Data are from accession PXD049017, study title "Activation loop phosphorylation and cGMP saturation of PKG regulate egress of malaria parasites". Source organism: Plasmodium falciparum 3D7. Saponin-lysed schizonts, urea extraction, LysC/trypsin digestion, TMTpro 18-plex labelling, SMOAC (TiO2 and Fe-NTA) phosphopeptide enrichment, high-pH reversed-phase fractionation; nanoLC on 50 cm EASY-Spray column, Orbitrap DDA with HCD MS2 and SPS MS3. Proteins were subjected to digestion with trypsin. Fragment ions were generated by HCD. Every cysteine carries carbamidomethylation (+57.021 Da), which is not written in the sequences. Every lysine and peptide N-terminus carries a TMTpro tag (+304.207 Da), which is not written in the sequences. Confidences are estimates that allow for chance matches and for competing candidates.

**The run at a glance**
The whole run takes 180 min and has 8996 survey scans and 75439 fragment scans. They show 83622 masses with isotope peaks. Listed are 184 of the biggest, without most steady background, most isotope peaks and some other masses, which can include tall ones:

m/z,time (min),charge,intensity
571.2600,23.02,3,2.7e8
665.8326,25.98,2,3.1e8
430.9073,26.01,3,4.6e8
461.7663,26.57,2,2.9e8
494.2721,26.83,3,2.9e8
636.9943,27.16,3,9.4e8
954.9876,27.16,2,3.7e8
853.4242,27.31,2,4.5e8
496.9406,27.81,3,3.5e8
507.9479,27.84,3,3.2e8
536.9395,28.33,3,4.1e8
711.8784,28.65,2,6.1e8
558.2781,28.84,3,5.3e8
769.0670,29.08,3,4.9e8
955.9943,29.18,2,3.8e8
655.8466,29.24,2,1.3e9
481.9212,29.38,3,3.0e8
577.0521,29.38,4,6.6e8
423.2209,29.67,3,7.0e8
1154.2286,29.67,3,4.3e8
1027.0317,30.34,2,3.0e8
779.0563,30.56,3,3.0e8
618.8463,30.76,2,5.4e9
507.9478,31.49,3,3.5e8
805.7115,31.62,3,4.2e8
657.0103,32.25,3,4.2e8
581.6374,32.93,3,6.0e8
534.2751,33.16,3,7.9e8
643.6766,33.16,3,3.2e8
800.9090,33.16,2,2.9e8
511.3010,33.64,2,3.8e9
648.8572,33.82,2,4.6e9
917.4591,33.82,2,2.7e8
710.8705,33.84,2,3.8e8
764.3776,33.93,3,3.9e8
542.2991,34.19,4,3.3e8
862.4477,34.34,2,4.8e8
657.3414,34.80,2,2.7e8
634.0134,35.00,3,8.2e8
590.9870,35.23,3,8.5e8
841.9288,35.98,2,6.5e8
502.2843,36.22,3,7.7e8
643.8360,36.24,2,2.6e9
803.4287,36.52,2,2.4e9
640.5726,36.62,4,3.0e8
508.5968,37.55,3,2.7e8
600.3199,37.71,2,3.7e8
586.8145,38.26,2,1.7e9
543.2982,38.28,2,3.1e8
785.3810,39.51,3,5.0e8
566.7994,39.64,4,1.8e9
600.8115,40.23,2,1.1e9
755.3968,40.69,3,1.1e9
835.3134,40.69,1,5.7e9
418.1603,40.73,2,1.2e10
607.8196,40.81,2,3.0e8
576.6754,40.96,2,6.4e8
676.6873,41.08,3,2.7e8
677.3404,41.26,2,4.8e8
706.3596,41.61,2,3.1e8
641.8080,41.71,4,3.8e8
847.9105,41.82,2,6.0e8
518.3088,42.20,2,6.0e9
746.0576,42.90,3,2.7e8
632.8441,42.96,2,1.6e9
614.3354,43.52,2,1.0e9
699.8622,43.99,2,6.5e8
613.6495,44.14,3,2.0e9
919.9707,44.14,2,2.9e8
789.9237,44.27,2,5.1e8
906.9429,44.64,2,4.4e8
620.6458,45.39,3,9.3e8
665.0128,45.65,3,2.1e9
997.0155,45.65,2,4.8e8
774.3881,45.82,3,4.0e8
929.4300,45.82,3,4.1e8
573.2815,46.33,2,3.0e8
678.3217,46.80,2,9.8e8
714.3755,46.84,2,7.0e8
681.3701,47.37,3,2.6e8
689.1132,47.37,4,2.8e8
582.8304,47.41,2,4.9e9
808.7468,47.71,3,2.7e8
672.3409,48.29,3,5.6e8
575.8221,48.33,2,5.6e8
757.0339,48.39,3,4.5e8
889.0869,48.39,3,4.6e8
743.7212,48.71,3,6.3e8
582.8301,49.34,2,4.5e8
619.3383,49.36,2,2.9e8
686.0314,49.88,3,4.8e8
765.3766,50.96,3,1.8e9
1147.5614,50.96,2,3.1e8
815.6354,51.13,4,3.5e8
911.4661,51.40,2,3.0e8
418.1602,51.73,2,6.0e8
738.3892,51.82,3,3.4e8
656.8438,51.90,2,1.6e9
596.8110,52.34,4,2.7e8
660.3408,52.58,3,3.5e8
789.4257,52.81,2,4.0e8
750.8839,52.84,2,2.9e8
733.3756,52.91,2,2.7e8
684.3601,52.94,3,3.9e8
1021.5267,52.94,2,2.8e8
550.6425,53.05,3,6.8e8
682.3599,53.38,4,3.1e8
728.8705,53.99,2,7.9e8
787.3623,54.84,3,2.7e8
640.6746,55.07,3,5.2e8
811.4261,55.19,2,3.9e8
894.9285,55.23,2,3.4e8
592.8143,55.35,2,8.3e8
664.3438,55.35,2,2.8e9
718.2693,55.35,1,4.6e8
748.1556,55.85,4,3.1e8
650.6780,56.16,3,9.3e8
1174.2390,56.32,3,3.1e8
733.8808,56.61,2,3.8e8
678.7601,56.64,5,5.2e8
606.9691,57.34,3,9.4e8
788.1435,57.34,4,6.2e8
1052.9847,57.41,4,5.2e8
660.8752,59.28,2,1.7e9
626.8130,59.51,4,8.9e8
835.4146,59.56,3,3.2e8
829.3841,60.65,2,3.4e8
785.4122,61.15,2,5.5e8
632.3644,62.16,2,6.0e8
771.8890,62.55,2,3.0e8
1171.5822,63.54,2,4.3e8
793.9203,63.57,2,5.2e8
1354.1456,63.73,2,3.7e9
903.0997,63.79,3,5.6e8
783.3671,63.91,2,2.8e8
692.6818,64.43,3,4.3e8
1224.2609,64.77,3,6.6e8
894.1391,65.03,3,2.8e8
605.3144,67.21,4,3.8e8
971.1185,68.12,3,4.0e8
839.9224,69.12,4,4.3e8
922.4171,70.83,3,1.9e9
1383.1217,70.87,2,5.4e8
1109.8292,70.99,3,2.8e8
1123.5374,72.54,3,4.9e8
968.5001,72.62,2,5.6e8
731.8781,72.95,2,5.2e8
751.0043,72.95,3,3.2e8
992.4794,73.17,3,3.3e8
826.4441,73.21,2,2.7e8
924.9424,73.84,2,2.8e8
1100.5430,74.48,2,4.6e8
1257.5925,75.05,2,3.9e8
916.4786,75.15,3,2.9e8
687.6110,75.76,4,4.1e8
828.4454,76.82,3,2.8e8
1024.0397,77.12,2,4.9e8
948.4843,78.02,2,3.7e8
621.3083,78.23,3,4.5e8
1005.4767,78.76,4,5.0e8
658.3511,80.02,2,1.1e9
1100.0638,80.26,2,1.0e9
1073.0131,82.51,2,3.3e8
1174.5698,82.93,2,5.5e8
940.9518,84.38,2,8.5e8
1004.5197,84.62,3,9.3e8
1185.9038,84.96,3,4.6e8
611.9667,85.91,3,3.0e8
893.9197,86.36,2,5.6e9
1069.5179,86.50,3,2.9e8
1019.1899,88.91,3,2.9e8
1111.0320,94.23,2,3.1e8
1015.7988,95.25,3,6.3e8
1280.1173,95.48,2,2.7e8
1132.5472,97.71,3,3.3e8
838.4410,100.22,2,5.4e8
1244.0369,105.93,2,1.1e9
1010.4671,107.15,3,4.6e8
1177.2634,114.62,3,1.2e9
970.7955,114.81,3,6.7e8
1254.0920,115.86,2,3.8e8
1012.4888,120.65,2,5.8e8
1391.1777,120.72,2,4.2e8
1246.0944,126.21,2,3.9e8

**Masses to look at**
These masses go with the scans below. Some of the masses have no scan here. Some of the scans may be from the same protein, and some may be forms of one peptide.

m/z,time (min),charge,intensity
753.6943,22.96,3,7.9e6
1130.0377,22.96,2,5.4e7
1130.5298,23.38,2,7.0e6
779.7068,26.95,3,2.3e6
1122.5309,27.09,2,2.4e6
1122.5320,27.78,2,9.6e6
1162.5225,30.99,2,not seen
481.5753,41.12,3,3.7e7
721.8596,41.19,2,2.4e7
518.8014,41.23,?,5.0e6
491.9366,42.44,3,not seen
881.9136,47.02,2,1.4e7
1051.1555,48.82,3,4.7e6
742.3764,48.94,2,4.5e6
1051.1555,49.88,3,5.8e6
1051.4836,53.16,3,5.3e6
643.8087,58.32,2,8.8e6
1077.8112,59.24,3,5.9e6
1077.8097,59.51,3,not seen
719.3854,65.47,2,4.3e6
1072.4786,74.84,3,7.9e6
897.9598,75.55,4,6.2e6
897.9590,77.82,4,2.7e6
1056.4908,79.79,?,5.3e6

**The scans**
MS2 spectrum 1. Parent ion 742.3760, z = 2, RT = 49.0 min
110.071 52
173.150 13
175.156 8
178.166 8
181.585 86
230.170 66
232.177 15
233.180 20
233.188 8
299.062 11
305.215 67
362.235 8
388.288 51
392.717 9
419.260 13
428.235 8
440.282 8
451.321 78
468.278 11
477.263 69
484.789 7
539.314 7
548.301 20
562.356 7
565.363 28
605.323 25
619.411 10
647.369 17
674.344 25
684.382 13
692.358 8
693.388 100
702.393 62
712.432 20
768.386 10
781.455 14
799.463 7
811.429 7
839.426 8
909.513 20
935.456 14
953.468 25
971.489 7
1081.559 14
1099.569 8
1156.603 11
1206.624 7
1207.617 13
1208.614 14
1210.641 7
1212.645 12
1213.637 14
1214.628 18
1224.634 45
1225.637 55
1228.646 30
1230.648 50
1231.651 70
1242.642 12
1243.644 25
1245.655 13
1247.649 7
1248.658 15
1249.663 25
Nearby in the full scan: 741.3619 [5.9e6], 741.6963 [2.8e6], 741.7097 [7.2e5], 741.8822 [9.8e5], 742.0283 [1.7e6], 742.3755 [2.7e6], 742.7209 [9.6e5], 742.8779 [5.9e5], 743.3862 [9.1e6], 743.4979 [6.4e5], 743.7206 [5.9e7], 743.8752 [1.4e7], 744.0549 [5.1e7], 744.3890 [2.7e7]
Peptide: GDQS(+79.97)FNK (0.99)
From: Uncharacterized protein (PF3D7_1014900, Q8IJP6)
Assigned peaks:
305.215  tag ion
362.235  b1+
451.321  y1+
477.263  b2+
565.363  y2+
605.323  b3+
674.344  b4-H3PO4+
693.388  precursor-H3PO4++
712.432  y3+
781.455  y4-H3PO4+
909.513  y5-H3PO4+
935.456  b6-H3PO4+

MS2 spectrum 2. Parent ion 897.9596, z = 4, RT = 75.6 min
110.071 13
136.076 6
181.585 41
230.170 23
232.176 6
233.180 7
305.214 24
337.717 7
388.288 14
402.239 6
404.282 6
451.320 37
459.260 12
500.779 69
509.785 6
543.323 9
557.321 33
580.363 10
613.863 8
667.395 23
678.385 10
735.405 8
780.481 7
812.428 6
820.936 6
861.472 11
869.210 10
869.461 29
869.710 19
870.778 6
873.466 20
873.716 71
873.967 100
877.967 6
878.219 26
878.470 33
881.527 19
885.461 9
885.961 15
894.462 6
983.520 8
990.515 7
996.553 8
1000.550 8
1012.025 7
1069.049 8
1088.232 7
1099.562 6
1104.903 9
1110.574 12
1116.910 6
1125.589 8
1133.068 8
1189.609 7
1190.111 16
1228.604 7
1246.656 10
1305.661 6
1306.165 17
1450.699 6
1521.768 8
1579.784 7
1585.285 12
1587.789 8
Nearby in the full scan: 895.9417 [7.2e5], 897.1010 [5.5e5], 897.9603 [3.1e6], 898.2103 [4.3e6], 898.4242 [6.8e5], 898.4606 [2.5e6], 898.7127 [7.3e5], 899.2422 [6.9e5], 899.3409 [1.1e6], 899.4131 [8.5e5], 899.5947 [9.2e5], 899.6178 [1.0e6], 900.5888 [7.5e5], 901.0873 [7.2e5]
Peptide: VNRENT(+79.97)ILENGNEINVNREDTISEK (0.99)
From: Uncharacterized protein (PF3D7_1014900, Q8IJP6)
Assigned peaks:
305.214  tag ion
337.717  b3++
402.239  b4++
404.282  b1+
451.320  y1+
459.260  b5++
500.779  b6-H3PO4++
557.321  b7-H3PO4++
580.363  y2+
613.863  b8-H3PO4++
667.395  y3+
678.385  b9-H3PO4++
735.405  b10-H3PO4++
780.481  y4+
820.936  b12-H3PO4++
861.472  y12++
873.466  precursor-H3PO4++++
873.716  precursor-H3PO4++++ M+1
873.967  precursor-H3PO4++++ M+2
881.527  y5+
885.461  b13-H3PO4++
885.961  b13-H3PO4++ M+1
996.553  y6+
1000.550  b6-H3PO4+
1125.589  y7+
1133.068  y17++
1189.609  y18++
1190.111  y18++ M+1
1305.661  b20-H3PO4++
1306.165  b20-H3PO4++ M+1

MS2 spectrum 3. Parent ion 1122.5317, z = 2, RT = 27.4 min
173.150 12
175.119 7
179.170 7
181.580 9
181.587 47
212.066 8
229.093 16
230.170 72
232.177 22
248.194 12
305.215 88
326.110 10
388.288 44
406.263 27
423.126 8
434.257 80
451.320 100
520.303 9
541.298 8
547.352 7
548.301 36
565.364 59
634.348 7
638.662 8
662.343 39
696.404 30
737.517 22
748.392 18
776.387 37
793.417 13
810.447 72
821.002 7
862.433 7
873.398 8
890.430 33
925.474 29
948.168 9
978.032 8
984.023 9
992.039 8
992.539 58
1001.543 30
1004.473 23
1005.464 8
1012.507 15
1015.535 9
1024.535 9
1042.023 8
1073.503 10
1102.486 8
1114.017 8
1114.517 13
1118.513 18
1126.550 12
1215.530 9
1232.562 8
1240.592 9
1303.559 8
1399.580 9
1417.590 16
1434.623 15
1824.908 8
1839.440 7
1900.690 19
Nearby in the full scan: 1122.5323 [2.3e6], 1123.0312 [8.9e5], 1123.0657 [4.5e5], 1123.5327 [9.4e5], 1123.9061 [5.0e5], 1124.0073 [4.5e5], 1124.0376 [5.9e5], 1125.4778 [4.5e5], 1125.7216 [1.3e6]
Peptide: ENNNNNNNSN(+0.98)NMNK (0.99)
From: Uncharacterized protein (PF3D7_1014900, Q8IJP6)
Assigned peaks:
229.093  internal NN
305.215  tag ion
406.263  a1+
434.257  b1+
451.320  y1+
520.303  a2+
547.352  y2-H2O+
548.301  b2+
565.364  y2+
634.348  a3+
662.343  b3+
696.404  y3+
748.392  a4+
776.387  b4+
793.417  y4-NH3+
810.447  y4+
862.433  a5+
873.398  b5-NH3+
890.430  b5+
925.474  y5+
1004.473  b6+
1012.507  y6+
1114.017  precursor-NH3++
1114.517  precursor-NH3++ M+1
1118.513  b7+
1126.550  y7+
1215.530  b8-NH3+
1232.562  b8+
1240.592  y8+
1417.590  b10-NH3+
1434.623  b10+

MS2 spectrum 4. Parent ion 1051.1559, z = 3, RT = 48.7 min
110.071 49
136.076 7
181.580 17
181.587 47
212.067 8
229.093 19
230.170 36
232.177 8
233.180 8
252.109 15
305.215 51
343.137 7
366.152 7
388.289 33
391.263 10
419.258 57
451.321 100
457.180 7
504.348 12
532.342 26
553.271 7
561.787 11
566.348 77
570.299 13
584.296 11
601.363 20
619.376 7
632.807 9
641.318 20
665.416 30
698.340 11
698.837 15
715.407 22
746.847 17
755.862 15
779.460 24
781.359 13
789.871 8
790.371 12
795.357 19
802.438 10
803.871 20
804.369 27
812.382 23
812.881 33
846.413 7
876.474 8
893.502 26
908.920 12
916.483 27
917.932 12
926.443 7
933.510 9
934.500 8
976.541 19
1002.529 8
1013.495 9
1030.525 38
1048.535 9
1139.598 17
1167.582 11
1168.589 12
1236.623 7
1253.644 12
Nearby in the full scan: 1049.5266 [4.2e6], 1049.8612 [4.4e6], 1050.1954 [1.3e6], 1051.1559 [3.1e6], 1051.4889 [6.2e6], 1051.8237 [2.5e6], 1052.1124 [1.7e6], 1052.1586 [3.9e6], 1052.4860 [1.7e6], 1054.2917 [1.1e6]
Peptide: NLSNS(+79.97)NNHNNNNINYM(+15.99)NNVDK (0.85); or NLS(+79.97)NSNNHNNNNINYM(+15.99)NNVDK (0.15)
The site of the modification is ambiguous.
From: Uncharacterized protein (PF3D7_1014900, Q8IJP6)
Assigned peaks, assuming the first:
110.071  H immonium
136.076  Y immonium
229.093  internal NN
252.109  internal NH
305.215  tag ion
343.137  internal NNN
366.152  internal NNH
391.263  a1+
419.258  b1+
451.321  y1+
457.180  internal NNNN
504.348  a2+
532.342  b2+
566.348  y2+
584.296  b8-H3PO4++
601.363  b3-H2O+
619.376  b3+
641.318  b9-H3PO4++
665.416  y3+
698.340  b10-H3PO4++
698.837  b10-H3PO4++ M+1
715.407  b4-H2O+
779.460  y4+
802.438  b5-H3PO4+
812.382  b12-H3PO4++
812.881  b12-H3PO4++ M+1
876.474  y5-NH3+
893.502  y5+
916.483  b6-H3PO4+
976.541  y6-CH4SO+
1030.525  b7-H3PO4+
1139.598  y7-CH4SO+
1167.582  b8-H3PO4+
1168.589  b8-H3PO4+ M+1
1253.644  y8-CH4SO+

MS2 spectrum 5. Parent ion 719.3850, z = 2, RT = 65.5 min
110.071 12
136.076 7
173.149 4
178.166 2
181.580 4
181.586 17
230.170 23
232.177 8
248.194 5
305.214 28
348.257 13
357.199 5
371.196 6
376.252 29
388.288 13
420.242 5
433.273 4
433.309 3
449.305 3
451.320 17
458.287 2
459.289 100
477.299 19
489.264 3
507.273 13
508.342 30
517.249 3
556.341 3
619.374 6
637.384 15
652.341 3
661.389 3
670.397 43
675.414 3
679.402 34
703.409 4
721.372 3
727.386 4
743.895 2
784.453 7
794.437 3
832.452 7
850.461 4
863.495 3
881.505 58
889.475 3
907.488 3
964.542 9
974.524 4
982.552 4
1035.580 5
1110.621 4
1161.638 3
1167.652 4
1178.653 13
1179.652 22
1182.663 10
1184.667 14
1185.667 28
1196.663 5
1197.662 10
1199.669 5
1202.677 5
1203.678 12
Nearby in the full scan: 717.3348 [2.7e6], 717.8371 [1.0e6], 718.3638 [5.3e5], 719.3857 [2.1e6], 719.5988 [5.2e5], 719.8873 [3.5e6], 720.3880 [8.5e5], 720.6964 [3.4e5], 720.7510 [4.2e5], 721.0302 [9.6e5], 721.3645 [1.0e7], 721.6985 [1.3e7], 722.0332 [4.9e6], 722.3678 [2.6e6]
Peptide: AT(+79.97)PFEGK (0.99)
From: Uncharacterized protein (PF3D7_1014900, Q8IJP6)
Assigned peaks:
305.214  tag ion
348.257  a1+
376.252  b1+
433.309  y1-H2O+
451.320  y1+
459.289  b2-H3PO4+
508.342  y2+
556.341  b3-H3PO4+
619.374  y3-H2O+
637.384  y3+
670.397  precursor-H3PO4++
703.409  b4-H3PO4+
784.453  y4+
832.452  b5-H3PO4+
863.495  y5-H2O+
881.505  y5+
889.475  b6-H3PO4+
964.542  y6-H3PO4+

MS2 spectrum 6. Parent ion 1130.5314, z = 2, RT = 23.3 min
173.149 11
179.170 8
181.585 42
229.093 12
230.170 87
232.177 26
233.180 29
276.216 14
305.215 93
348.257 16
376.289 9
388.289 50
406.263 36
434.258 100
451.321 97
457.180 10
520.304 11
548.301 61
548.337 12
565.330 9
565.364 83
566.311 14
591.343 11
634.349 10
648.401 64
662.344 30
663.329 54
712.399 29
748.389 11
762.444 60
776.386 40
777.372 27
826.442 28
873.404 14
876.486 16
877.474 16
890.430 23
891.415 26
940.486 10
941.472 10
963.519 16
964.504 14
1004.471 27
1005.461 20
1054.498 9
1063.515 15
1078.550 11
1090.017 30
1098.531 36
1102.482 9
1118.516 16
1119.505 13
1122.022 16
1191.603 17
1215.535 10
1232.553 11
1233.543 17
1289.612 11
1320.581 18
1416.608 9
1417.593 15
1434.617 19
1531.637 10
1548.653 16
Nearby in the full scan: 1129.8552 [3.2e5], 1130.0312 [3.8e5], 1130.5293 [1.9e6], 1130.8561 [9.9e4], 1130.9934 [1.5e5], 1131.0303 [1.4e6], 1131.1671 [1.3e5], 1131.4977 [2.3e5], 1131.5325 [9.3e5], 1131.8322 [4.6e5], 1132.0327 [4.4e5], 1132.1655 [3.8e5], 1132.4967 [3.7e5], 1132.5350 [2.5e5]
Peptide: ENN(+0.98)NNNNNSNNM(+15.99)NK (0.30); or ENNNN(+0.98)NNNSNNM(+15.99)NK (0.15); or ENNNNNN(+0.98)NSNNM(+15.99)NK (0.15); or ENNNNNNN(+0.98)SNNM(+15.99)NK (0.15)
The site of the modification is ambiguous.
From: Uncharacterized protein (PF3D7_1014900, Q8IJP6), if the peptide is right
Assigned peaks, assuming the first:
229.093  internal NN
305.215  tag ion
406.263  a1+
434.258  b1+
451.321  y1+
457.180  internal NNNN
520.304  a2+
548.301  b2+
548.337  y2-NH3+
565.364  y2+
648.401  y3-CH4SO+
663.329  b3+
712.399  y3+
762.444  y4-CH4SO+
777.372  b4+
826.442  y4+
873.404  b5-H2O+
876.486  y5-CH4SO+
891.415  b5+
940.486  y5+
963.519  y6-CH4SO+
1005.461  b6+
1098.531  precursor-CH4SO++
1102.482  b7-NH3+
1119.505  b7+
1122.022  precursor-NH3++
1191.603  y8-CH4SO+
1215.535  b8-H2O+
1233.543  b8+
1320.581  b9+
1416.608  b10-H2O+
1417.593  b10-NH3+
1434.617  b10+
1531.637  b11-NH3+
1548.653  b11+

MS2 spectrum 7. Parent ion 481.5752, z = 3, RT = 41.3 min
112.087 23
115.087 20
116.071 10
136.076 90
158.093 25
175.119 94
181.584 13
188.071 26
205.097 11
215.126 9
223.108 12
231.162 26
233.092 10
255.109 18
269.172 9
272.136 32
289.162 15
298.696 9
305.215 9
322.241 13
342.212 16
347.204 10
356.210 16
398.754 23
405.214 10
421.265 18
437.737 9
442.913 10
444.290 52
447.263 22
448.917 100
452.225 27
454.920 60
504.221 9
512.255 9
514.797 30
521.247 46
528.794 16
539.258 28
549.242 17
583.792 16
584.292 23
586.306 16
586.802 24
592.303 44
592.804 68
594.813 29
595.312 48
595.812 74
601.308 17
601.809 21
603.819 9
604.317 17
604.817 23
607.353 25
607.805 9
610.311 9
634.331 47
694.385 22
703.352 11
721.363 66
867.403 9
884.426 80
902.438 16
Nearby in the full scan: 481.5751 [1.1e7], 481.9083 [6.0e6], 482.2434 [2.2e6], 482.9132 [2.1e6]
Peptide: RYSIS(+79.97)YNR (0.98)
From: Uncharacterized protein (PF3D7_1014900, Q8IJP6)
Assigned peaks:
112.087  R-NH3 immonium
136.076  Y immonium
158.093  y1-NH3+
175.119  y1+
231.162  b1++
272.136  y2-NH3+
289.162  y2+
305.215  tag ion
347.204  b3-H2O++
356.210  b3++
447.263  b5-H3PO4++
448.917  precursor-H3PO4+++
452.225  y3+
521.247  y4-H3PO4+
528.794  b6-H3PO4++
607.353  b2-NH3+
634.331  y5-H3PO4+
694.385  b3-NH3+
721.363  y6-H3PO4+
884.426  y7-H3PO4+

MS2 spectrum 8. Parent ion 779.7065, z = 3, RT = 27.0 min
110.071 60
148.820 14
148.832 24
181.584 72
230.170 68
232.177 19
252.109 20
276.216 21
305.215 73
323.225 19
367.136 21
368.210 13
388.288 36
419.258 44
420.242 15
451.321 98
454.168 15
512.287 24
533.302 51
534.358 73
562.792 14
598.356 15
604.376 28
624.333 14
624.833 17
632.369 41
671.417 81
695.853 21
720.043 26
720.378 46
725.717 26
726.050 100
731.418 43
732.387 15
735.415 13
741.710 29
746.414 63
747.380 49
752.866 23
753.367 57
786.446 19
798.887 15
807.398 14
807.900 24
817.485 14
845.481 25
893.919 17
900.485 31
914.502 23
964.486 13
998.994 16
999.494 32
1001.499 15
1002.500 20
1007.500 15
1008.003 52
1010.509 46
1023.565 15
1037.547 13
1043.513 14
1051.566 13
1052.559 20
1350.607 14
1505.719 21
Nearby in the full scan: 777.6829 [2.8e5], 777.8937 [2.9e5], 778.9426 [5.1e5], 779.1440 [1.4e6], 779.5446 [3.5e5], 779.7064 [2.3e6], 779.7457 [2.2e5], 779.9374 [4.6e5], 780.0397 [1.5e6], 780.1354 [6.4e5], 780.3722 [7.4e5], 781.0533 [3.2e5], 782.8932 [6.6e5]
Peptide: NNVNVS(+79.97)HSHNDHM(+15.99)K (0.90); or NNVNVSHS(+79.97)HNDHM(+15.99)K (0.10)
The site of the modification is ambiguous.
From: Uncharacterized protein (PF3D7_1014900, Q8IJP6)
Assigned peaks, assuming the first:
110.071  H immonium
305.215  tag ion
367.136  internal HND
368.210  y3++
419.258  b1+
451.321  y1+
454.168  internal SHND
533.302  b2+
534.358  y2-CH4SO+
598.356  y2+
604.376  a3+
632.369  b3+
671.417  y3-CH4SO+
735.415  y3+
746.414  b4+
752.866  b11-H3PO4++
786.446  y4-CH4SO+
817.485  a5+
845.481  b5+
900.485  y5-CH4SO+
914.502  b6-H3PO4+
964.486  y5+
1037.547  y6-CH4SO+
1051.566  b7-H3PO4+

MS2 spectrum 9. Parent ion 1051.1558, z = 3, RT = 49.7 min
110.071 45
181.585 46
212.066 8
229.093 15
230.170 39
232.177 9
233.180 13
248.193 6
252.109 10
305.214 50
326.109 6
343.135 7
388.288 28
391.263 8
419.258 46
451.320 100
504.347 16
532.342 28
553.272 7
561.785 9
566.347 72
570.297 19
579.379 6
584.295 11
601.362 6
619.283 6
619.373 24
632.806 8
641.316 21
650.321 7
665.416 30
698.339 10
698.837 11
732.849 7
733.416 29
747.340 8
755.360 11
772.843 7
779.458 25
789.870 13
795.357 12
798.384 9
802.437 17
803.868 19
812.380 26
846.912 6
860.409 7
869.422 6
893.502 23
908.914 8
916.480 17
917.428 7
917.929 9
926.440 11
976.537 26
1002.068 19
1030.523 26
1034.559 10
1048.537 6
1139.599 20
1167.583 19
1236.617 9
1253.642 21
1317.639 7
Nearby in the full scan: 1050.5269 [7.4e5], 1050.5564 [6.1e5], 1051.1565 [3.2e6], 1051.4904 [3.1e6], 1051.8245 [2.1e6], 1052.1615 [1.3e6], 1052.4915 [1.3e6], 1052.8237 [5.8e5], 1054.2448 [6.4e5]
The same precursor as scan 4. Recurring here: that scan's b1+, b2+, b3+, y1+, y2+, y3+, y4+ and y5+.
Peptide: NLSNS(+79.97)NNHNNNNINYM(+15.99)NNVDK (0.99)
From: Uncharacterized protein (PF3D7_1014900, Q8IJP6)
Assigned peaks:
110.071  H immonium
229.093  internal NN
252.109  internal NH
305.214  tag ion
343.135  internal NNN
391.263  a1+
419.258  b1+
451.320  y1+
504.347  a2+
532.342  b2+
566.347  y2+
584.295  b8-H3PO4++
601.362  b3-H2O+
619.373  b3+
641.316  b9-H3PO4++
650.321  y8-H2O++
665.416  y3+
698.339  b10-H3PO4++
698.837  b10-H3PO4++ M+1
733.416  b4+
755.360  b11-H3PO4++
779.458  y4+
802.437  b5-H3PO4+
812.380  b12-H3PO4++
893.502  y5+
908.914  b13-H2O++
916.480  b6-H3PO4+
976.537  y6-CH4SO+
1030.523  b7-H3PO4+
1139.599  y7-CH4SO+
1167.583  b8-H3PO4+
1253.642  y8-CH4SO+
1317.639  y8+

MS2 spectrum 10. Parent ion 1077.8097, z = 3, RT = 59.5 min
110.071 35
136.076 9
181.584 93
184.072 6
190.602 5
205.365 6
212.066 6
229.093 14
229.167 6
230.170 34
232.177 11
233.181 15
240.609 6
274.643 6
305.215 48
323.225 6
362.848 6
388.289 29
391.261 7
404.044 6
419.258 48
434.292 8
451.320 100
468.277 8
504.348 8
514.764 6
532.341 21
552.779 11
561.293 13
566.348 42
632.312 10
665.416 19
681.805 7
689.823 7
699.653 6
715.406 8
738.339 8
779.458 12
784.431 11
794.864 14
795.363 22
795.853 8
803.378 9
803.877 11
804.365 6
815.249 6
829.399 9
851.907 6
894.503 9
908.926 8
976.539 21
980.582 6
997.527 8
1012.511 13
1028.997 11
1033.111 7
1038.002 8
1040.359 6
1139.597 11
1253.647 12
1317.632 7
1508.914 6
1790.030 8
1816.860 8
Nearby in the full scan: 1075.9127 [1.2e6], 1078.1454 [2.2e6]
Against scan 4, the neutral mass is about 79.96 Da heavier. Shared peaks include that scan's b1+, b2+, y1+, y2+, y3+ and y4+.
Peptide: NLS(+79.97)NS(+79.97)NNHNNNNINYM(+15.99)NNVDK (0.85)
From: Uncharacterized protein (PF3D7_1014900, Q8IJP6)
Assigned peaks:
110.071  H immonium
136.076  Y immonium
305.215  tag ion
391.261  a1+
419.258  b1+
434.292  y1-NH3+
451.320  y1+
504.348  a2+
532.341  b2+
566.348  y2+
665.416  y3+
715.406  b4-H3PO4+
779.458  y4+
976.539  y6-CH4SO+
1139.597  y7-CH4SO+
1253.647  y8-CH4SO+

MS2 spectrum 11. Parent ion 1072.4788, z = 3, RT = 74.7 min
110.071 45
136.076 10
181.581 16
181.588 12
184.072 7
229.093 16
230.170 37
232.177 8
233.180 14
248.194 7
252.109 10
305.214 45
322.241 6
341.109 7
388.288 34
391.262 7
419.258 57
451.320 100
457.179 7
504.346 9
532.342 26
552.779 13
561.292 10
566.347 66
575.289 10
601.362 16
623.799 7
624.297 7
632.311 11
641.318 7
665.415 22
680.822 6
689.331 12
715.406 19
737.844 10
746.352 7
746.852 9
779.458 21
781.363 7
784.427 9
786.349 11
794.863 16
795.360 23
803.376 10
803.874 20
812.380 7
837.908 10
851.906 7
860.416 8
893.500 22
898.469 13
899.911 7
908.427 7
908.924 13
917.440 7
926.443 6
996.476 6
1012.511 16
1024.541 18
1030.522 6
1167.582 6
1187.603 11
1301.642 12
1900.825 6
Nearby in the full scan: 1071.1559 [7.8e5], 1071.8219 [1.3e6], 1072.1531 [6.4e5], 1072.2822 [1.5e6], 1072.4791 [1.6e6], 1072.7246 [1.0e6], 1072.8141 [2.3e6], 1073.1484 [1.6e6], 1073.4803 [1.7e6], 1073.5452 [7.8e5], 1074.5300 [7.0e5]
Relative to scan 10, this peptide measures about 15.99 Da lighter. Recurring here: scan 10's b1+, b2+, y1+, y2+, y3+ and y4+.
Peptide: NLS(+79.97)NSNNHNNNNINY(+79.97)MNNVDK (0.75); or NLSNS(+79.97)NNHNNNNINY(+79.97)MNNVDK (0.20)
The site of the modification is ambiguous.
From: Uncharacterized protein (PF3D7_1014900, Q8IJP6)
Assigned peaks, assuming the first:
110.071  H immonium
136.076  Y immonium
229.093  internal NN
252.109  internal NH
305.214  tag ion
391.262  a1+
419.258  b1+
451.320  y1+
457.179  internal NNNN
504.346  a2+
532.342  b2+
566.347  y2+
601.362  b3-H3PO4+
641.318  b9-H3PO4++
665.415  y3+
715.406  b4-H3PO4+
779.458  y4+
812.380  b12-H3PO4++
893.500  y5+
1024.541  y6+
1030.522  b7-H3PO4+
1167.582  b8-H3PO4+

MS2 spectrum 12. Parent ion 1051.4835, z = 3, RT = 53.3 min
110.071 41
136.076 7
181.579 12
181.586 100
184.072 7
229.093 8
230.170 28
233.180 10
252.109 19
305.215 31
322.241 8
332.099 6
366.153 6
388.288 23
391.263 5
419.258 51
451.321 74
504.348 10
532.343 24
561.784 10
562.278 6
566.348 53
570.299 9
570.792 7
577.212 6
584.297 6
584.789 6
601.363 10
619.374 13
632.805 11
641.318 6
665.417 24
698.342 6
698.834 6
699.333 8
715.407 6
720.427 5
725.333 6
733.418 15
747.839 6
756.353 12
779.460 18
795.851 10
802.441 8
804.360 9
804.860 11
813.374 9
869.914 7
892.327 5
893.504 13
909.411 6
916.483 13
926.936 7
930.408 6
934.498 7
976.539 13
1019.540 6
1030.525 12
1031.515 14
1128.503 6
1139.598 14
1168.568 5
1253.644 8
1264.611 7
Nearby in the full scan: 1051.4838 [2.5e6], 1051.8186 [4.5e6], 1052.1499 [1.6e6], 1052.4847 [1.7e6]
Peptide: NLSNS(+79.97)NNHNNNNINYM(+15.99)NNVDK picked at isotope +1 (0.98)
From: Uncharacterized protein (PF3D7_1014900, Q8IJP6)
Assigned peaks:
110.071  H immonium
136.076  Y immonium
229.093  internal NN
252.109  internal NH
305.215  tag ion
366.153  internal NNH
391.263  a1+
419.258  b1+
451.321  y1+
504.348  a2+
532.343  b2+
566.348  y2+
584.297  b8-H3PO4++
601.363  b3-H2O+
619.374  b3+
641.318  b9-H3PO4++
665.417  y3+
698.342  b10-H3PO4++
715.407  b4-H2O+
733.418  b4+
779.460  y4+
802.441  b5-H3PO4+
893.504  y5+
916.483  b6-H3PO4+
976.539  y6-CH4SO+
1030.525  b7-H3PO4+
1128.503  b7+
1139.598  y7-CH4SO+
1253.644  y8-CH4SO+

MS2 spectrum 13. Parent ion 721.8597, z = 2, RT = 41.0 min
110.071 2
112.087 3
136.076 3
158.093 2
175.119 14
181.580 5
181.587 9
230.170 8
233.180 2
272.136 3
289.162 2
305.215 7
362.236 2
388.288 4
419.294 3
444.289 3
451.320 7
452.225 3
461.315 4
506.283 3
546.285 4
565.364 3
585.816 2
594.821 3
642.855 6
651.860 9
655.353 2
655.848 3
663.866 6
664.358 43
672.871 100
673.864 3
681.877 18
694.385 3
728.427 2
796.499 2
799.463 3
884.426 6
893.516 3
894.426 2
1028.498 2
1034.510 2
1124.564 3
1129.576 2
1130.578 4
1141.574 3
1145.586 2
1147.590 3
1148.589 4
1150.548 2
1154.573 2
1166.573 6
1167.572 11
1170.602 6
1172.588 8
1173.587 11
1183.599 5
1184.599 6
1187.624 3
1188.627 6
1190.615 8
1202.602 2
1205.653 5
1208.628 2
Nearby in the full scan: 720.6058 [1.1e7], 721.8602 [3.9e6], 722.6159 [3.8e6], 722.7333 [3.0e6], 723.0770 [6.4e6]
The same neutral mass as scan 7, at another charge and at about the same time. Shared peaks include that scan's y1+, y2+ and y3+.
Peptide: RYSIS(+79.97)YNR (0.90); or RYS(+79.97)ISYNR (0.10)
The site of the modification is ambiguous.
From: Uncharacterized protein (PF3D7_1014900, Q8IJP6)
Assigned peaks, assuming the first:
112.087  R-NH3 immonium
136.076  Y immonium
158.093  y1-NH3+
175.119  y1+
272.136  y2-NH3+
289.162  y2+
305.215  tag ion
452.225  y3+
461.315  b1+
585.816  b7-H3PO4++
672.871  precursor-H3PO4++
694.385  b3-NH3+
884.426  y7-H3PO4+
893.516  b5-H3PO4+

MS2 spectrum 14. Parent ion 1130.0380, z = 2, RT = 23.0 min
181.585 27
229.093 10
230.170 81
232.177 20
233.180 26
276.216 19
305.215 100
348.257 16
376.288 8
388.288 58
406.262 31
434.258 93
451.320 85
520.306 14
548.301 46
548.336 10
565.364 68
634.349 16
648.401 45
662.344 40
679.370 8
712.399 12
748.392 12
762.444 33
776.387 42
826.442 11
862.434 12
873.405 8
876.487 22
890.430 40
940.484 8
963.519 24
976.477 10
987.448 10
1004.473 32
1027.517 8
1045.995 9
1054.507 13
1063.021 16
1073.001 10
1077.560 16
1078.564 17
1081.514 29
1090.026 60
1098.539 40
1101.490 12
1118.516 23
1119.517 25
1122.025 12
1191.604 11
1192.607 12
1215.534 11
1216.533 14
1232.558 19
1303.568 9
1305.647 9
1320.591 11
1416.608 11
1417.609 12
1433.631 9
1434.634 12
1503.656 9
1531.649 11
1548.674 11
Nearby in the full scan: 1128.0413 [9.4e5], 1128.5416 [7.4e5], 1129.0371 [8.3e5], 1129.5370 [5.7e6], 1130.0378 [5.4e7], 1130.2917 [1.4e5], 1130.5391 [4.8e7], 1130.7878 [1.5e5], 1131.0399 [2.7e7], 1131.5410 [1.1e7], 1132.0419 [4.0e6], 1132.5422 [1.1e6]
Relative to scan 3, this peptide measures about 15.01 Da heavier. Recurring here: scan 3's b3+, b4+, b5+, b6+, b7+, b8+, y1+ and y2+. Moved by the same mass: scan 3's y5+ to 940.484, y6+ to 1027.517.
Peptide: ENNNNNNNSNNM(+15.99)NK (0.99)
From: Uncharacterized protein (PF3D7_1014900, Q8IJP6)
Assigned peaks:
229.093  internal NN
305.215  tag ion
406.262  a1+
434.258  b1+
451.320  y1+
520.306  a2+
548.301  b2+
548.336  y2-NH3+
565.364  y2+
634.349  a3+
648.401  y3-CH4SO+
662.344  b3+
712.399  y3+
748.392  a4+
762.444  y4-CH4SO+
776.387  b4+
826.442  y4+
862.434  a5+
873.405  b5-NH3+
876.487  y5-CH4SO+
890.430  b5+
940.484  y5+
963.519  y6-CH4SO+
976.477  a6+
987.448  b6-NH3+
1004.473  b6+
1027.517  y6+
1077.560  y7-CH4SO+
1078.564  y7-CH4SO+ M+1
1101.490  b7-NH3+
1118.516  b7+
1119.517  b7+ M+1
1191.604  y8-CH4SO+
1192.607  y8-CH4SO+ M+1
1215.534  b8-NH3+
1216.533  b8-NH3+ M+1
1232.558  b8+
1305.647  y9-CH4SO+
1416.608  b10-NH3+
1417.609  b10-NH3+ M+1
1433.631  b10+
1434.634  b10+ M+1

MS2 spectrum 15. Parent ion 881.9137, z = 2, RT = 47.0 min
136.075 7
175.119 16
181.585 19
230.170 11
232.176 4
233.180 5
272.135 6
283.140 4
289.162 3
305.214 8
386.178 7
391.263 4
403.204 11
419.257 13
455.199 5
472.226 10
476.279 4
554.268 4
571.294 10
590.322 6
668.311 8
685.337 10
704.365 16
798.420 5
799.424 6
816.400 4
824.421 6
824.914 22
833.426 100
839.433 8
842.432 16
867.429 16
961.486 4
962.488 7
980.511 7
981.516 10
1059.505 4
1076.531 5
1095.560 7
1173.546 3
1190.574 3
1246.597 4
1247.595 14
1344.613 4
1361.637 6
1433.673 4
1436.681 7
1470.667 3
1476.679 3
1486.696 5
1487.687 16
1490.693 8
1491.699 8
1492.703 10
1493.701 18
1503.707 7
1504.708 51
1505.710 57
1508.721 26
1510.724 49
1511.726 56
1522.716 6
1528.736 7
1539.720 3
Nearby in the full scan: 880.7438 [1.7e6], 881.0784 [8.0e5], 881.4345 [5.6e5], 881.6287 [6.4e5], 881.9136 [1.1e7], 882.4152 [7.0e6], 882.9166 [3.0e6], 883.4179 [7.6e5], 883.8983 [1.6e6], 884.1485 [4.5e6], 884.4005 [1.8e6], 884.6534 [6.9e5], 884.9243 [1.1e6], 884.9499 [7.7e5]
Peptide: NGNNYINVS(+79.97)NNR (0.99)
From: Uncharacterized protein (PF3D7_1014900, Q8IJP6)
Assigned peaks:
136.075  Y immonium
175.119  y1+
272.135  y2-NH3+
289.162  y2+
305.214  tag ion
386.178  y3-NH3+
391.263  a1+
403.204  y3+
419.257  b1+
472.226  y4-H3PO4+
476.279  b2+
571.294  y5-H3PO4+
590.322  b3+
685.337  y6-H3PO4+
704.365  b4+
798.420  y7-H3PO4+
839.433  a5+
867.429  b5+
961.486  y8-H3PO4+
980.511  b6+
1246.597  y11-H3PO4+

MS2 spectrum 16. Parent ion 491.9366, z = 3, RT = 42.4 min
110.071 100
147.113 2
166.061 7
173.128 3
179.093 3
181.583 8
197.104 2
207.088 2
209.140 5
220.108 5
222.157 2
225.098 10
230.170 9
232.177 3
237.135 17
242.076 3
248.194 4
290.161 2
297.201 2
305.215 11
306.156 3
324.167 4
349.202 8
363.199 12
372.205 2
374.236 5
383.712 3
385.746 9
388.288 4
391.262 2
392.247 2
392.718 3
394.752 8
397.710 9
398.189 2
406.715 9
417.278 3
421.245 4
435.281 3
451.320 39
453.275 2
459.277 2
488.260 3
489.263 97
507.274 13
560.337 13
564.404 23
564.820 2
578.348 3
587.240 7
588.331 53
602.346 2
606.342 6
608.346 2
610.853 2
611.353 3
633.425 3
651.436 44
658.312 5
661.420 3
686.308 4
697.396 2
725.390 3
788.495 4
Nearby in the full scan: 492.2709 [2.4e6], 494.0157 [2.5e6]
Peptide: S(+79.97)DVHSLK (0.99)
From: Uncharacterized protein (PF3D7_1014900, Q8IJP6)
Assigned peaks:
110.071  H immonium
197.104  internal HS-CO
207.088  internal HS-H2O
209.140  internal VH-CO
225.098  internal HS
237.135  internal VH
305.215  tag ion
306.156  internal VHS-H2O
324.167  internal VHS
363.199  b4-H3PO4++
385.746  y4-H2O++
394.752  y4++
406.715  b5-H3PO4++
435.281  y5-H2O++
451.320  y1+
459.277  precursor-H3PO4+++
489.263  b2-H3PO4+
564.404  y2+
587.240  b2+
588.331  b3-H3PO4+
633.425  y3-H2O+
651.436  y3+
658.312  a3+
686.308  b3+
725.390  b4-H3PO4+
788.495  y4+

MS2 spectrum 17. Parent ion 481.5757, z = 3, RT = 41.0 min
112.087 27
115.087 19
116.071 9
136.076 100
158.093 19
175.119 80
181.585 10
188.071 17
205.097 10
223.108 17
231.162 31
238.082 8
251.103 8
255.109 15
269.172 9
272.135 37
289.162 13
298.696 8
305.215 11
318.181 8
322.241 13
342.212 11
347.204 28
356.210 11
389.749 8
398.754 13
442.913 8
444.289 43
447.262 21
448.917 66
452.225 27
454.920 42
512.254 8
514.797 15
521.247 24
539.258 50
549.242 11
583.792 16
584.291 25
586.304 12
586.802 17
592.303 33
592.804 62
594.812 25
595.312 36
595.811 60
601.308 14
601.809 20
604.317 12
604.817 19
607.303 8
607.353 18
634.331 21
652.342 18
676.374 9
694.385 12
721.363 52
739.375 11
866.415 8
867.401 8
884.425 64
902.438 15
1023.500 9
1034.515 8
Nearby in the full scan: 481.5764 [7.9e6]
The same neutral mass as scan 13, in a different charge state and at about the same time. A modification may sit on another residue here, which would move the fragments between the two sites. The peaks in common include scan 13's y1+, y2+ and y3+.
Peptide: RYS(+79.97)ISYNR (0.85); or RYSIS(+79.97)YNR (0.15)
The site of the modification is ambiguous.
From: Uncharacterized protein (PF3D7_1014900, Q8IJP6)
Assigned peaks, assuming the first:
112.087  R-NH3 immonium
136.076  Y immonium
158.093  y1-NH3+
175.119  y1+
223.108  internal SY-CO
231.162  b1++
251.103  internal SY
272.135  y2-NH3+
289.162  y2+
305.215  tag ion
347.204  b3-H3PO4++
447.262  b5-H3PO4++
448.917  precursor-H3PO4+++
452.225  y3+
521.247  y4-H2O+
539.258  y4+
607.353  b2-NH3+
634.331  y5-H2O+
652.342  y5+
721.363  y6-H3PO4+
884.425  y7-H3PO4+

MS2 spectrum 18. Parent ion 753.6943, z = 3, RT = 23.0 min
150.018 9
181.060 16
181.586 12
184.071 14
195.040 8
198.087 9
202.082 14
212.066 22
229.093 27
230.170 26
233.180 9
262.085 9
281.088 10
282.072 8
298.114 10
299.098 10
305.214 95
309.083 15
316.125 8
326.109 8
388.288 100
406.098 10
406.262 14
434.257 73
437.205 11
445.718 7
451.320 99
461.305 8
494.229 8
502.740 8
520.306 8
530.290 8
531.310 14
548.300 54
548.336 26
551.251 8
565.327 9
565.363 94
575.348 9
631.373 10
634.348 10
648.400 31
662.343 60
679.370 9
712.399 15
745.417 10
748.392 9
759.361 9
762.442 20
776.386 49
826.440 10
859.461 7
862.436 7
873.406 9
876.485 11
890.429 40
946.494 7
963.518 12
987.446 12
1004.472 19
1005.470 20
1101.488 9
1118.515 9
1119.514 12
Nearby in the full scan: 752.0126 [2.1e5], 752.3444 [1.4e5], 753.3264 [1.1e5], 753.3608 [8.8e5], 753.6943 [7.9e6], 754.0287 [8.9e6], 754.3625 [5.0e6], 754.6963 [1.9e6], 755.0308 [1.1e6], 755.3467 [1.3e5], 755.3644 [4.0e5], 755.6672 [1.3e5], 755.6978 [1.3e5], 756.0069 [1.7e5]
The same neutral mass as scan 14, in a different charge state and at about the same time. The peaks in common include that scan's b4+, b5+, b6+, b7+, y1+, y2+, y3+ and y4+.
Peptide: ENNNNNNNSNNM(+15.99)NK (0.99)
From: Uncharacterized protein (PF3D7_1014900, Q8IJP6)
Assigned peaks:
184.071  internal NS-H2O
202.082  internal NS
229.093  internal NN
262.085  internal NM(+15.99)
298.114  internal NNS-H2O
305.214  tag ion
316.125  internal NNS
406.262  a1+
434.257  b1+
451.320  y1+
520.306  a2+
530.290  b2-H2O+
548.300  b2+
548.336  y2-NH3+
565.363  y2+
634.348  a3+
648.400  y3-CH4SO+
662.343  b3+
712.399  y3+
748.392  a4+
759.361  b4-NH3+
762.442  y4-CH4SO+
776.386  b4+
826.440  y4+
862.436  a5+
873.406  b5-NH3+
876.485  y5-CH4SO+
890.429  b5+
963.518  y6-CH4SO+
987.446  b6-NH3+
1004.472  b6+
1005.470  b6+ M+1
1101.488  b7-NH3+
1118.515  b7+
1119.514  b7+ M+1

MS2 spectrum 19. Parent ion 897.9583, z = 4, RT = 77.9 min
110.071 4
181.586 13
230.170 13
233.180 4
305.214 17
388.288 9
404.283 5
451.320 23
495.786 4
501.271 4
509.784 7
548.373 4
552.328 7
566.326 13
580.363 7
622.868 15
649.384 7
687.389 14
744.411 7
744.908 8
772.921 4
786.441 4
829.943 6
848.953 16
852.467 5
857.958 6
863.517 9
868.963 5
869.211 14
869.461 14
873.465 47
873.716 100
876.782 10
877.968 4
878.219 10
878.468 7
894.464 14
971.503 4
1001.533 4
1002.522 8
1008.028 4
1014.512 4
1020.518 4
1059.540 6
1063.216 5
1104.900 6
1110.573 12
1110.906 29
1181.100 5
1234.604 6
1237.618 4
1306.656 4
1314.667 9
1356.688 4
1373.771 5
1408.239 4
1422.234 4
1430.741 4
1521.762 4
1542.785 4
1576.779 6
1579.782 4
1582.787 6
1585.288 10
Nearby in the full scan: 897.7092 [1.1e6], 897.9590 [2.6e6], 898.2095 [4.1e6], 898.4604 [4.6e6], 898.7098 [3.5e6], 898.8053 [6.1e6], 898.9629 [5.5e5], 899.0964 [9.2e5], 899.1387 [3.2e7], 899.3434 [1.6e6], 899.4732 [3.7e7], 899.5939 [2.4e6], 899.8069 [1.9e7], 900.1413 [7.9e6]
Same precursor as scan 2, but 2 min later. A modification may sit on another residue here, which would move the fragments between the two sites. The peaks in common include scan 2's b1+, y1+ and y2+.
Peptide: VNRENTILENGNEINVNREDTIS(+79.97)EK (0.90); or VNRENTILENGNEINVNREDT(+79.97)ISEK (0.10)
The site of the modification is ambiguous.
From: Uncharacterized protein (PF3D7_1014900, Q8IJP6)
Assigned peaks, assuming the first:
305.214  tag ion
404.283  b1+
451.320  y1+
501.271  b6-NH3++
509.784  b6++
566.326  b7++
580.363  y2+
622.868  b8++
649.384  y3-H3PO4+
687.389  b9++
744.411  b10++
744.908  b10++ M+1
772.921  b11++
786.441  b4-NH3+
829.943  b12++
852.467  y12-H3PO4++
863.517  y5-H3PO4+
873.465  precursor-H3PO4++++
873.716  precursor-H3PO4++++ M+1
876.782  b20+++
894.464  b13++
1001.533  b6-NH3+
1002.522  y15-H3PO4++
1008.028  b15++
1059.540  y16-H3PO4++
1314.667  b20++
1356.688  b21-NH3++
1373.771  b9+

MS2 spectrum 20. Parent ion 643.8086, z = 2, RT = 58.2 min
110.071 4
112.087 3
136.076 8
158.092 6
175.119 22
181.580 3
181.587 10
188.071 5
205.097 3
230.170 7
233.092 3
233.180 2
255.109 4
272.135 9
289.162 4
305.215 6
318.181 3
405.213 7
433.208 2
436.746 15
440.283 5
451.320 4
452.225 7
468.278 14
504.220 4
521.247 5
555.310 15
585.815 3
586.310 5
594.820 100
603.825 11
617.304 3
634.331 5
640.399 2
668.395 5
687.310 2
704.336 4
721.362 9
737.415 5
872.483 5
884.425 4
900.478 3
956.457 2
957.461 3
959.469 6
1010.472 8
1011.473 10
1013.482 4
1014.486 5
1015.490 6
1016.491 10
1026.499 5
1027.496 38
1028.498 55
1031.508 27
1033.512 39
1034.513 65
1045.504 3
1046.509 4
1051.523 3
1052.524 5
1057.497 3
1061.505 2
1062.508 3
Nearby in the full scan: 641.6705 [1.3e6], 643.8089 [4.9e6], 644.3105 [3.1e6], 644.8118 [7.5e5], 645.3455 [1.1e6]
Against scan 7, this peptide measures about 156.10 Da lighter. Shared peaks include scan 7's y1+, y2+ and y3+.
Peptide: YSIS(+79.97)YNR (0.98)
From: Uncharacterized protein (PF3D7_1014900, Q8IJP6)
Assigned peaks:
112.087  R-NH3 immonium
136.076  Y immonium
158.092  y1-NH3+
175.119  y1+
272.135  y2-NH3+
289.162  y2+
305.215  tag ion
440.283  a1+
452.225  y3+
468.278  b1+
521.247  y4-H3PO4+
555.310  b2+
594.820  precursor-H3PO4++
634.331  y5-H3PO4+
640.399  a3+
668.395  b3+
721.362  y6-H3PO4+
737.415  b4-H3PO4+
900.478  b5-H3PO4+

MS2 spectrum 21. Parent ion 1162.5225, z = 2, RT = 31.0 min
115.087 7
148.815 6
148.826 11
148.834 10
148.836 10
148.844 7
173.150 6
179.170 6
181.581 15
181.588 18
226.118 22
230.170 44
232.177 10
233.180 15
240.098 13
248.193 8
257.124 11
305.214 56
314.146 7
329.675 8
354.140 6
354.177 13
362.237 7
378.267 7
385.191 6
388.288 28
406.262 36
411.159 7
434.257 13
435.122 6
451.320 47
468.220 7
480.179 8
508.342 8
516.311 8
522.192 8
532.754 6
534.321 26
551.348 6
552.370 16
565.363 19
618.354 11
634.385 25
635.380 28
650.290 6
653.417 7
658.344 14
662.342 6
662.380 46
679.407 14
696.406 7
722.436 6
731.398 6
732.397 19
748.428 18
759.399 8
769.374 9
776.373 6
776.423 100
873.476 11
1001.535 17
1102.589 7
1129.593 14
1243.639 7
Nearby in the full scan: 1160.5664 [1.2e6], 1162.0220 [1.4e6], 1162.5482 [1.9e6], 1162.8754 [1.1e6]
Peptide: ENNNNNNNS(+79.97)NNMNK picked at isotope +1 (0.75)
From: Uncharacterized protein (PF3D7_1014900, Q8IJP6), if the peptide is right
Assigned peaks:
305.214  tag ion
406.262  a1+
434.257  b1+
451.320  y1+
565.363  y2+
662.342  b3+
696.406  y3+

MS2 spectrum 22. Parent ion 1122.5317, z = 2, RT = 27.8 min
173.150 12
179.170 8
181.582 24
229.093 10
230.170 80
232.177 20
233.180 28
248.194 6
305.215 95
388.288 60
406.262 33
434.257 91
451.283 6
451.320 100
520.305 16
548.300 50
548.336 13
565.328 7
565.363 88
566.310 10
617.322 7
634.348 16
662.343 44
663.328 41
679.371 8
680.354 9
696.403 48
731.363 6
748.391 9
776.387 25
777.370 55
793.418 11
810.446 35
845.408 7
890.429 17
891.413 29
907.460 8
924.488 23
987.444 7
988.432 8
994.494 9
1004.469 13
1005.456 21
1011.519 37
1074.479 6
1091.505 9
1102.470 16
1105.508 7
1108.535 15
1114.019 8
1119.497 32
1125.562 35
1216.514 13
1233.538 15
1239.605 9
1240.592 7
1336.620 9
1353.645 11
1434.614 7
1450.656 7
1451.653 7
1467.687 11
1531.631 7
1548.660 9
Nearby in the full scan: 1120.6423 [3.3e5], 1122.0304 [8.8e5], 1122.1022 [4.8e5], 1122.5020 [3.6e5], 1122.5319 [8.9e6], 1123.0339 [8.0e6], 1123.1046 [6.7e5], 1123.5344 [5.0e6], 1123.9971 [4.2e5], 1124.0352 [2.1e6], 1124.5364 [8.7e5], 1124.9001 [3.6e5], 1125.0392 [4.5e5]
Same precursor as scan 3 and at about the same time. A modification may sit on another residue here, which would move the fragments between the two sites. The peaks in common include that scan's b1+, b2+, b3+, b10+, y1+, y2+, y3+ and y4+.
Peptide: ENNN(+0.98)NNNNSNNMNK (0.60); or ENN(+0.98)NNNNNSNNMNK (0.25); or ENNNN(+0.98)NNNSNNMNK (0.10)
The site of the modification is ambiguous.
From: Uncharacterized protein (PF3D7_1014900, Q8IJP6)
Assigned peaks, assuming the first:
229.093  internal NN
305.215  tag ion
406.262  a1+
434.257  b1+
451.320  y1+
520.305  a2+
548.300  b2+
548.336  y2-NH3+
565.363  y2+
634.348  a3+
662.343  b3+
679.371  y3-NH3+
696.403  y3+
777.370  b4+
793.418  y4-NH3+
810.446  y4+
891.413  b5+
907.460  y5-NH3+
924.488  y5+
987.444  b6-H2O+
988.432  b6-NH3+
994.494  y6-NH3+
1005.456  b6+
1011.519  y6+
1091.505  a7+
1102.470  b7-NH3+
1108.535  y7-NH3+
1114.019  precursor-NH3++
1119.497  b7+
1125.562  y7+
1216.514  b8-NH3+
1233.538  b8+
1239.605  y8+
1336.620  y9-NH3+
1353.645  y9+
1434.614  b10+
1450.656  y10-NH3+
1451.653  y10-NH3+ M+1
1467.687  y10+
1531.631  b11-NH3+
1548.660  b11+

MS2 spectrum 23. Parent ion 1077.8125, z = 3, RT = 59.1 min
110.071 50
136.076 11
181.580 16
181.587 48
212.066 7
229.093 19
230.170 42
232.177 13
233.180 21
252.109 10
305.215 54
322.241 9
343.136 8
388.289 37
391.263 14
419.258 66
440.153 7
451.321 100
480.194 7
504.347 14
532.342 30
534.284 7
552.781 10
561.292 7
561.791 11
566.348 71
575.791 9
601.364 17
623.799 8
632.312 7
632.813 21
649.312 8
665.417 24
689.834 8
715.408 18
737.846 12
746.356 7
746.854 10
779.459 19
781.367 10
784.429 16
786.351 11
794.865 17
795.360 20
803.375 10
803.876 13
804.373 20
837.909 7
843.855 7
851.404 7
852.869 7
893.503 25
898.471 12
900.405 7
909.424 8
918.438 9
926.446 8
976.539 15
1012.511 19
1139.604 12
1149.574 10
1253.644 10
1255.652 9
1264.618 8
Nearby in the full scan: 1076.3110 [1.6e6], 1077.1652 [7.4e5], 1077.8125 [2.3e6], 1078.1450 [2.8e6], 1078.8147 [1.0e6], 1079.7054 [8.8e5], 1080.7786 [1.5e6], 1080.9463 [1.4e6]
The same precursor as scan 10 and at about the same time. Recurring here: scan 10's b1+, b2+, y1+, y2+, y3+ and y4+.
Peptide: NLS(+79.97)NS(+79.97)NNHNNNNINYM(+15.99)NNVDK (0.50); or NLS(+79.97)NSNNHNNNNINY(+79.97)M(+15.99)NNVDK (0.35); or NLSNS(+79.97)NNHNNNNINY(+79.97)M(+15.99)NNVDK (0.05)
The site of the modification is ambiguous.
From: Uncharacterized protein (PF3D7_1014900, Q8IJP6)
Assigned peaks, assuming the first:
110.071  H immonium
136.076  Y immonium
229.093  internal NN
252.109  internal NH
305.215  tag ion
343.136  internal NNN
391.263  a1+
419.258  b1+
451.321  y1+
480.194  internal NNHN
504.347  a2+
532.342  b2+
566.348  y2+
601.364  b3-H3PO4+
665.417  y3+
715.408  b4-H3PO4+
779.459  y4+
893.503  y5+
976.539  y6-CH4SO+
1139.604  y7-CH4SO+
1253.644  y8-CH4SO+

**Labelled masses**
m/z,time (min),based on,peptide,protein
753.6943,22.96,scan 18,ENNNNNNNSNNM(+15.99)NK,Uncharacterized protein (Q8IJP6)
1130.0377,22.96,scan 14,ENNNNNNNSNNM(+15.99)NK,Uncharacterized protein (Q8IJP6)
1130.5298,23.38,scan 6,ENN(+0.98)NNNNNSNNM(+15.99)NK (only a guess),"Uncharacterized protein (Q8IJP6), if the peptide is right"
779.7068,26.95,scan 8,NNVNVS(+79.97)HSHNDHM(+15.99)K (site uncertain),Uncharacterized protein (Q8IJP6)
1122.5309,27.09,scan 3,ENNNNNNNSN(+0.98)NMNK,Uncharacterized protein (Q8IJP6)
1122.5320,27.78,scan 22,ENNN(+0.98)NNNNSNNMNK (site uncertain),Uncharacterized protein (Q8IJP6)
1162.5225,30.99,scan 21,ENNNNNNNS(+79.97)NNMNK picked at isotope +1 (uncertain),"Uncharacterized protein (Q8IJP6), if the peptide is right"
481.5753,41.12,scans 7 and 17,RYSIS(+79.97)YNR,Uncharacterized protein (Q8IJP6)
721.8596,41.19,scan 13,RYSIS(+79.97)YNR (site uncertain),Uncharacterized protein (Q8IJP6)
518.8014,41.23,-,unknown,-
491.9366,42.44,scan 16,S(+79.97)DVHSLK,Uncharacterized protein (Q8IJP6)
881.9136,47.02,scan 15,NGNNYINVS(+79.97)NNR,Uncharacterized protein (Q8IJP6)
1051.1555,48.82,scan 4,NLSNS(+79.97)NNHNNNNINYM(+15.99)NNVDK (site uncertain),Uncharacterized protein (Q8IJP6)
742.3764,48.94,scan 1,GDQS(+79.97)FNK,Uncharacterized protein (Q8IJP6)
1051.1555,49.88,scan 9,NLSNS(+79.97)NNHNNNNINYM(+15.99)NNVDK,Uncharacterized protein (Q8IJP6)
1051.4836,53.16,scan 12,NLSNS(+79.97)NNHNNNNINYM(+15.99)NNVDK picked at isotope +1,Uncharacterized protein (Q8IJP6)
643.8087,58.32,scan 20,YSIS(+79.97)YNR,Uncharacterized protein (Q8IJP6)
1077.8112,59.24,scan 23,NLS(+79.97)NS(+79.97)NNHNNNNINYM(+15.99)NNVDK (site uncertain),Uncharacterized protein (Q8IJP6)
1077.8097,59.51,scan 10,NLS(+79.97)NS(+79.97)NNHNNNNINYM(+15.99)NNVDK,Uncharacterized protein (Q8IJP6)
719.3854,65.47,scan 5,AT(+79.97)PFEGK,Uncharacterized protein (Q8IJP6)
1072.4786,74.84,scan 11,NLS(+79.97)NSNNHNNNNINY(+79.97)MNNVDK (site uncertain),Uncharacterized protein (Q8IJP6)
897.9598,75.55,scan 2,VNRENT(+79.97)ILENGNEINVNREDTISEK,Uncharacterized protein (Q8IJP6)
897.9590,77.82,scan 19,VNRENTILENGNEINVNREDTIS(+79.97)EK (site uncertain),Uncharacterized protein (Q8IJP6)
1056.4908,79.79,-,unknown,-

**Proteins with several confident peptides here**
- Scans 1, 2, 3, 4, 5, 7, 8, 9, 10, 11, 12, 13, 14, 15, 16, 17, 18, 19, 20, 22 and 23: 10 peptides of Uncharacterized protein (PF3D7_1014900, Q8IJP6). These scans cover residues 1218-1238, 1443-1467, 1511-1525, 1566-1572, 1667-1673, 1804-1817 and 1858-1883 of its 2279 residues. Scans 6 and 21 may belong here too.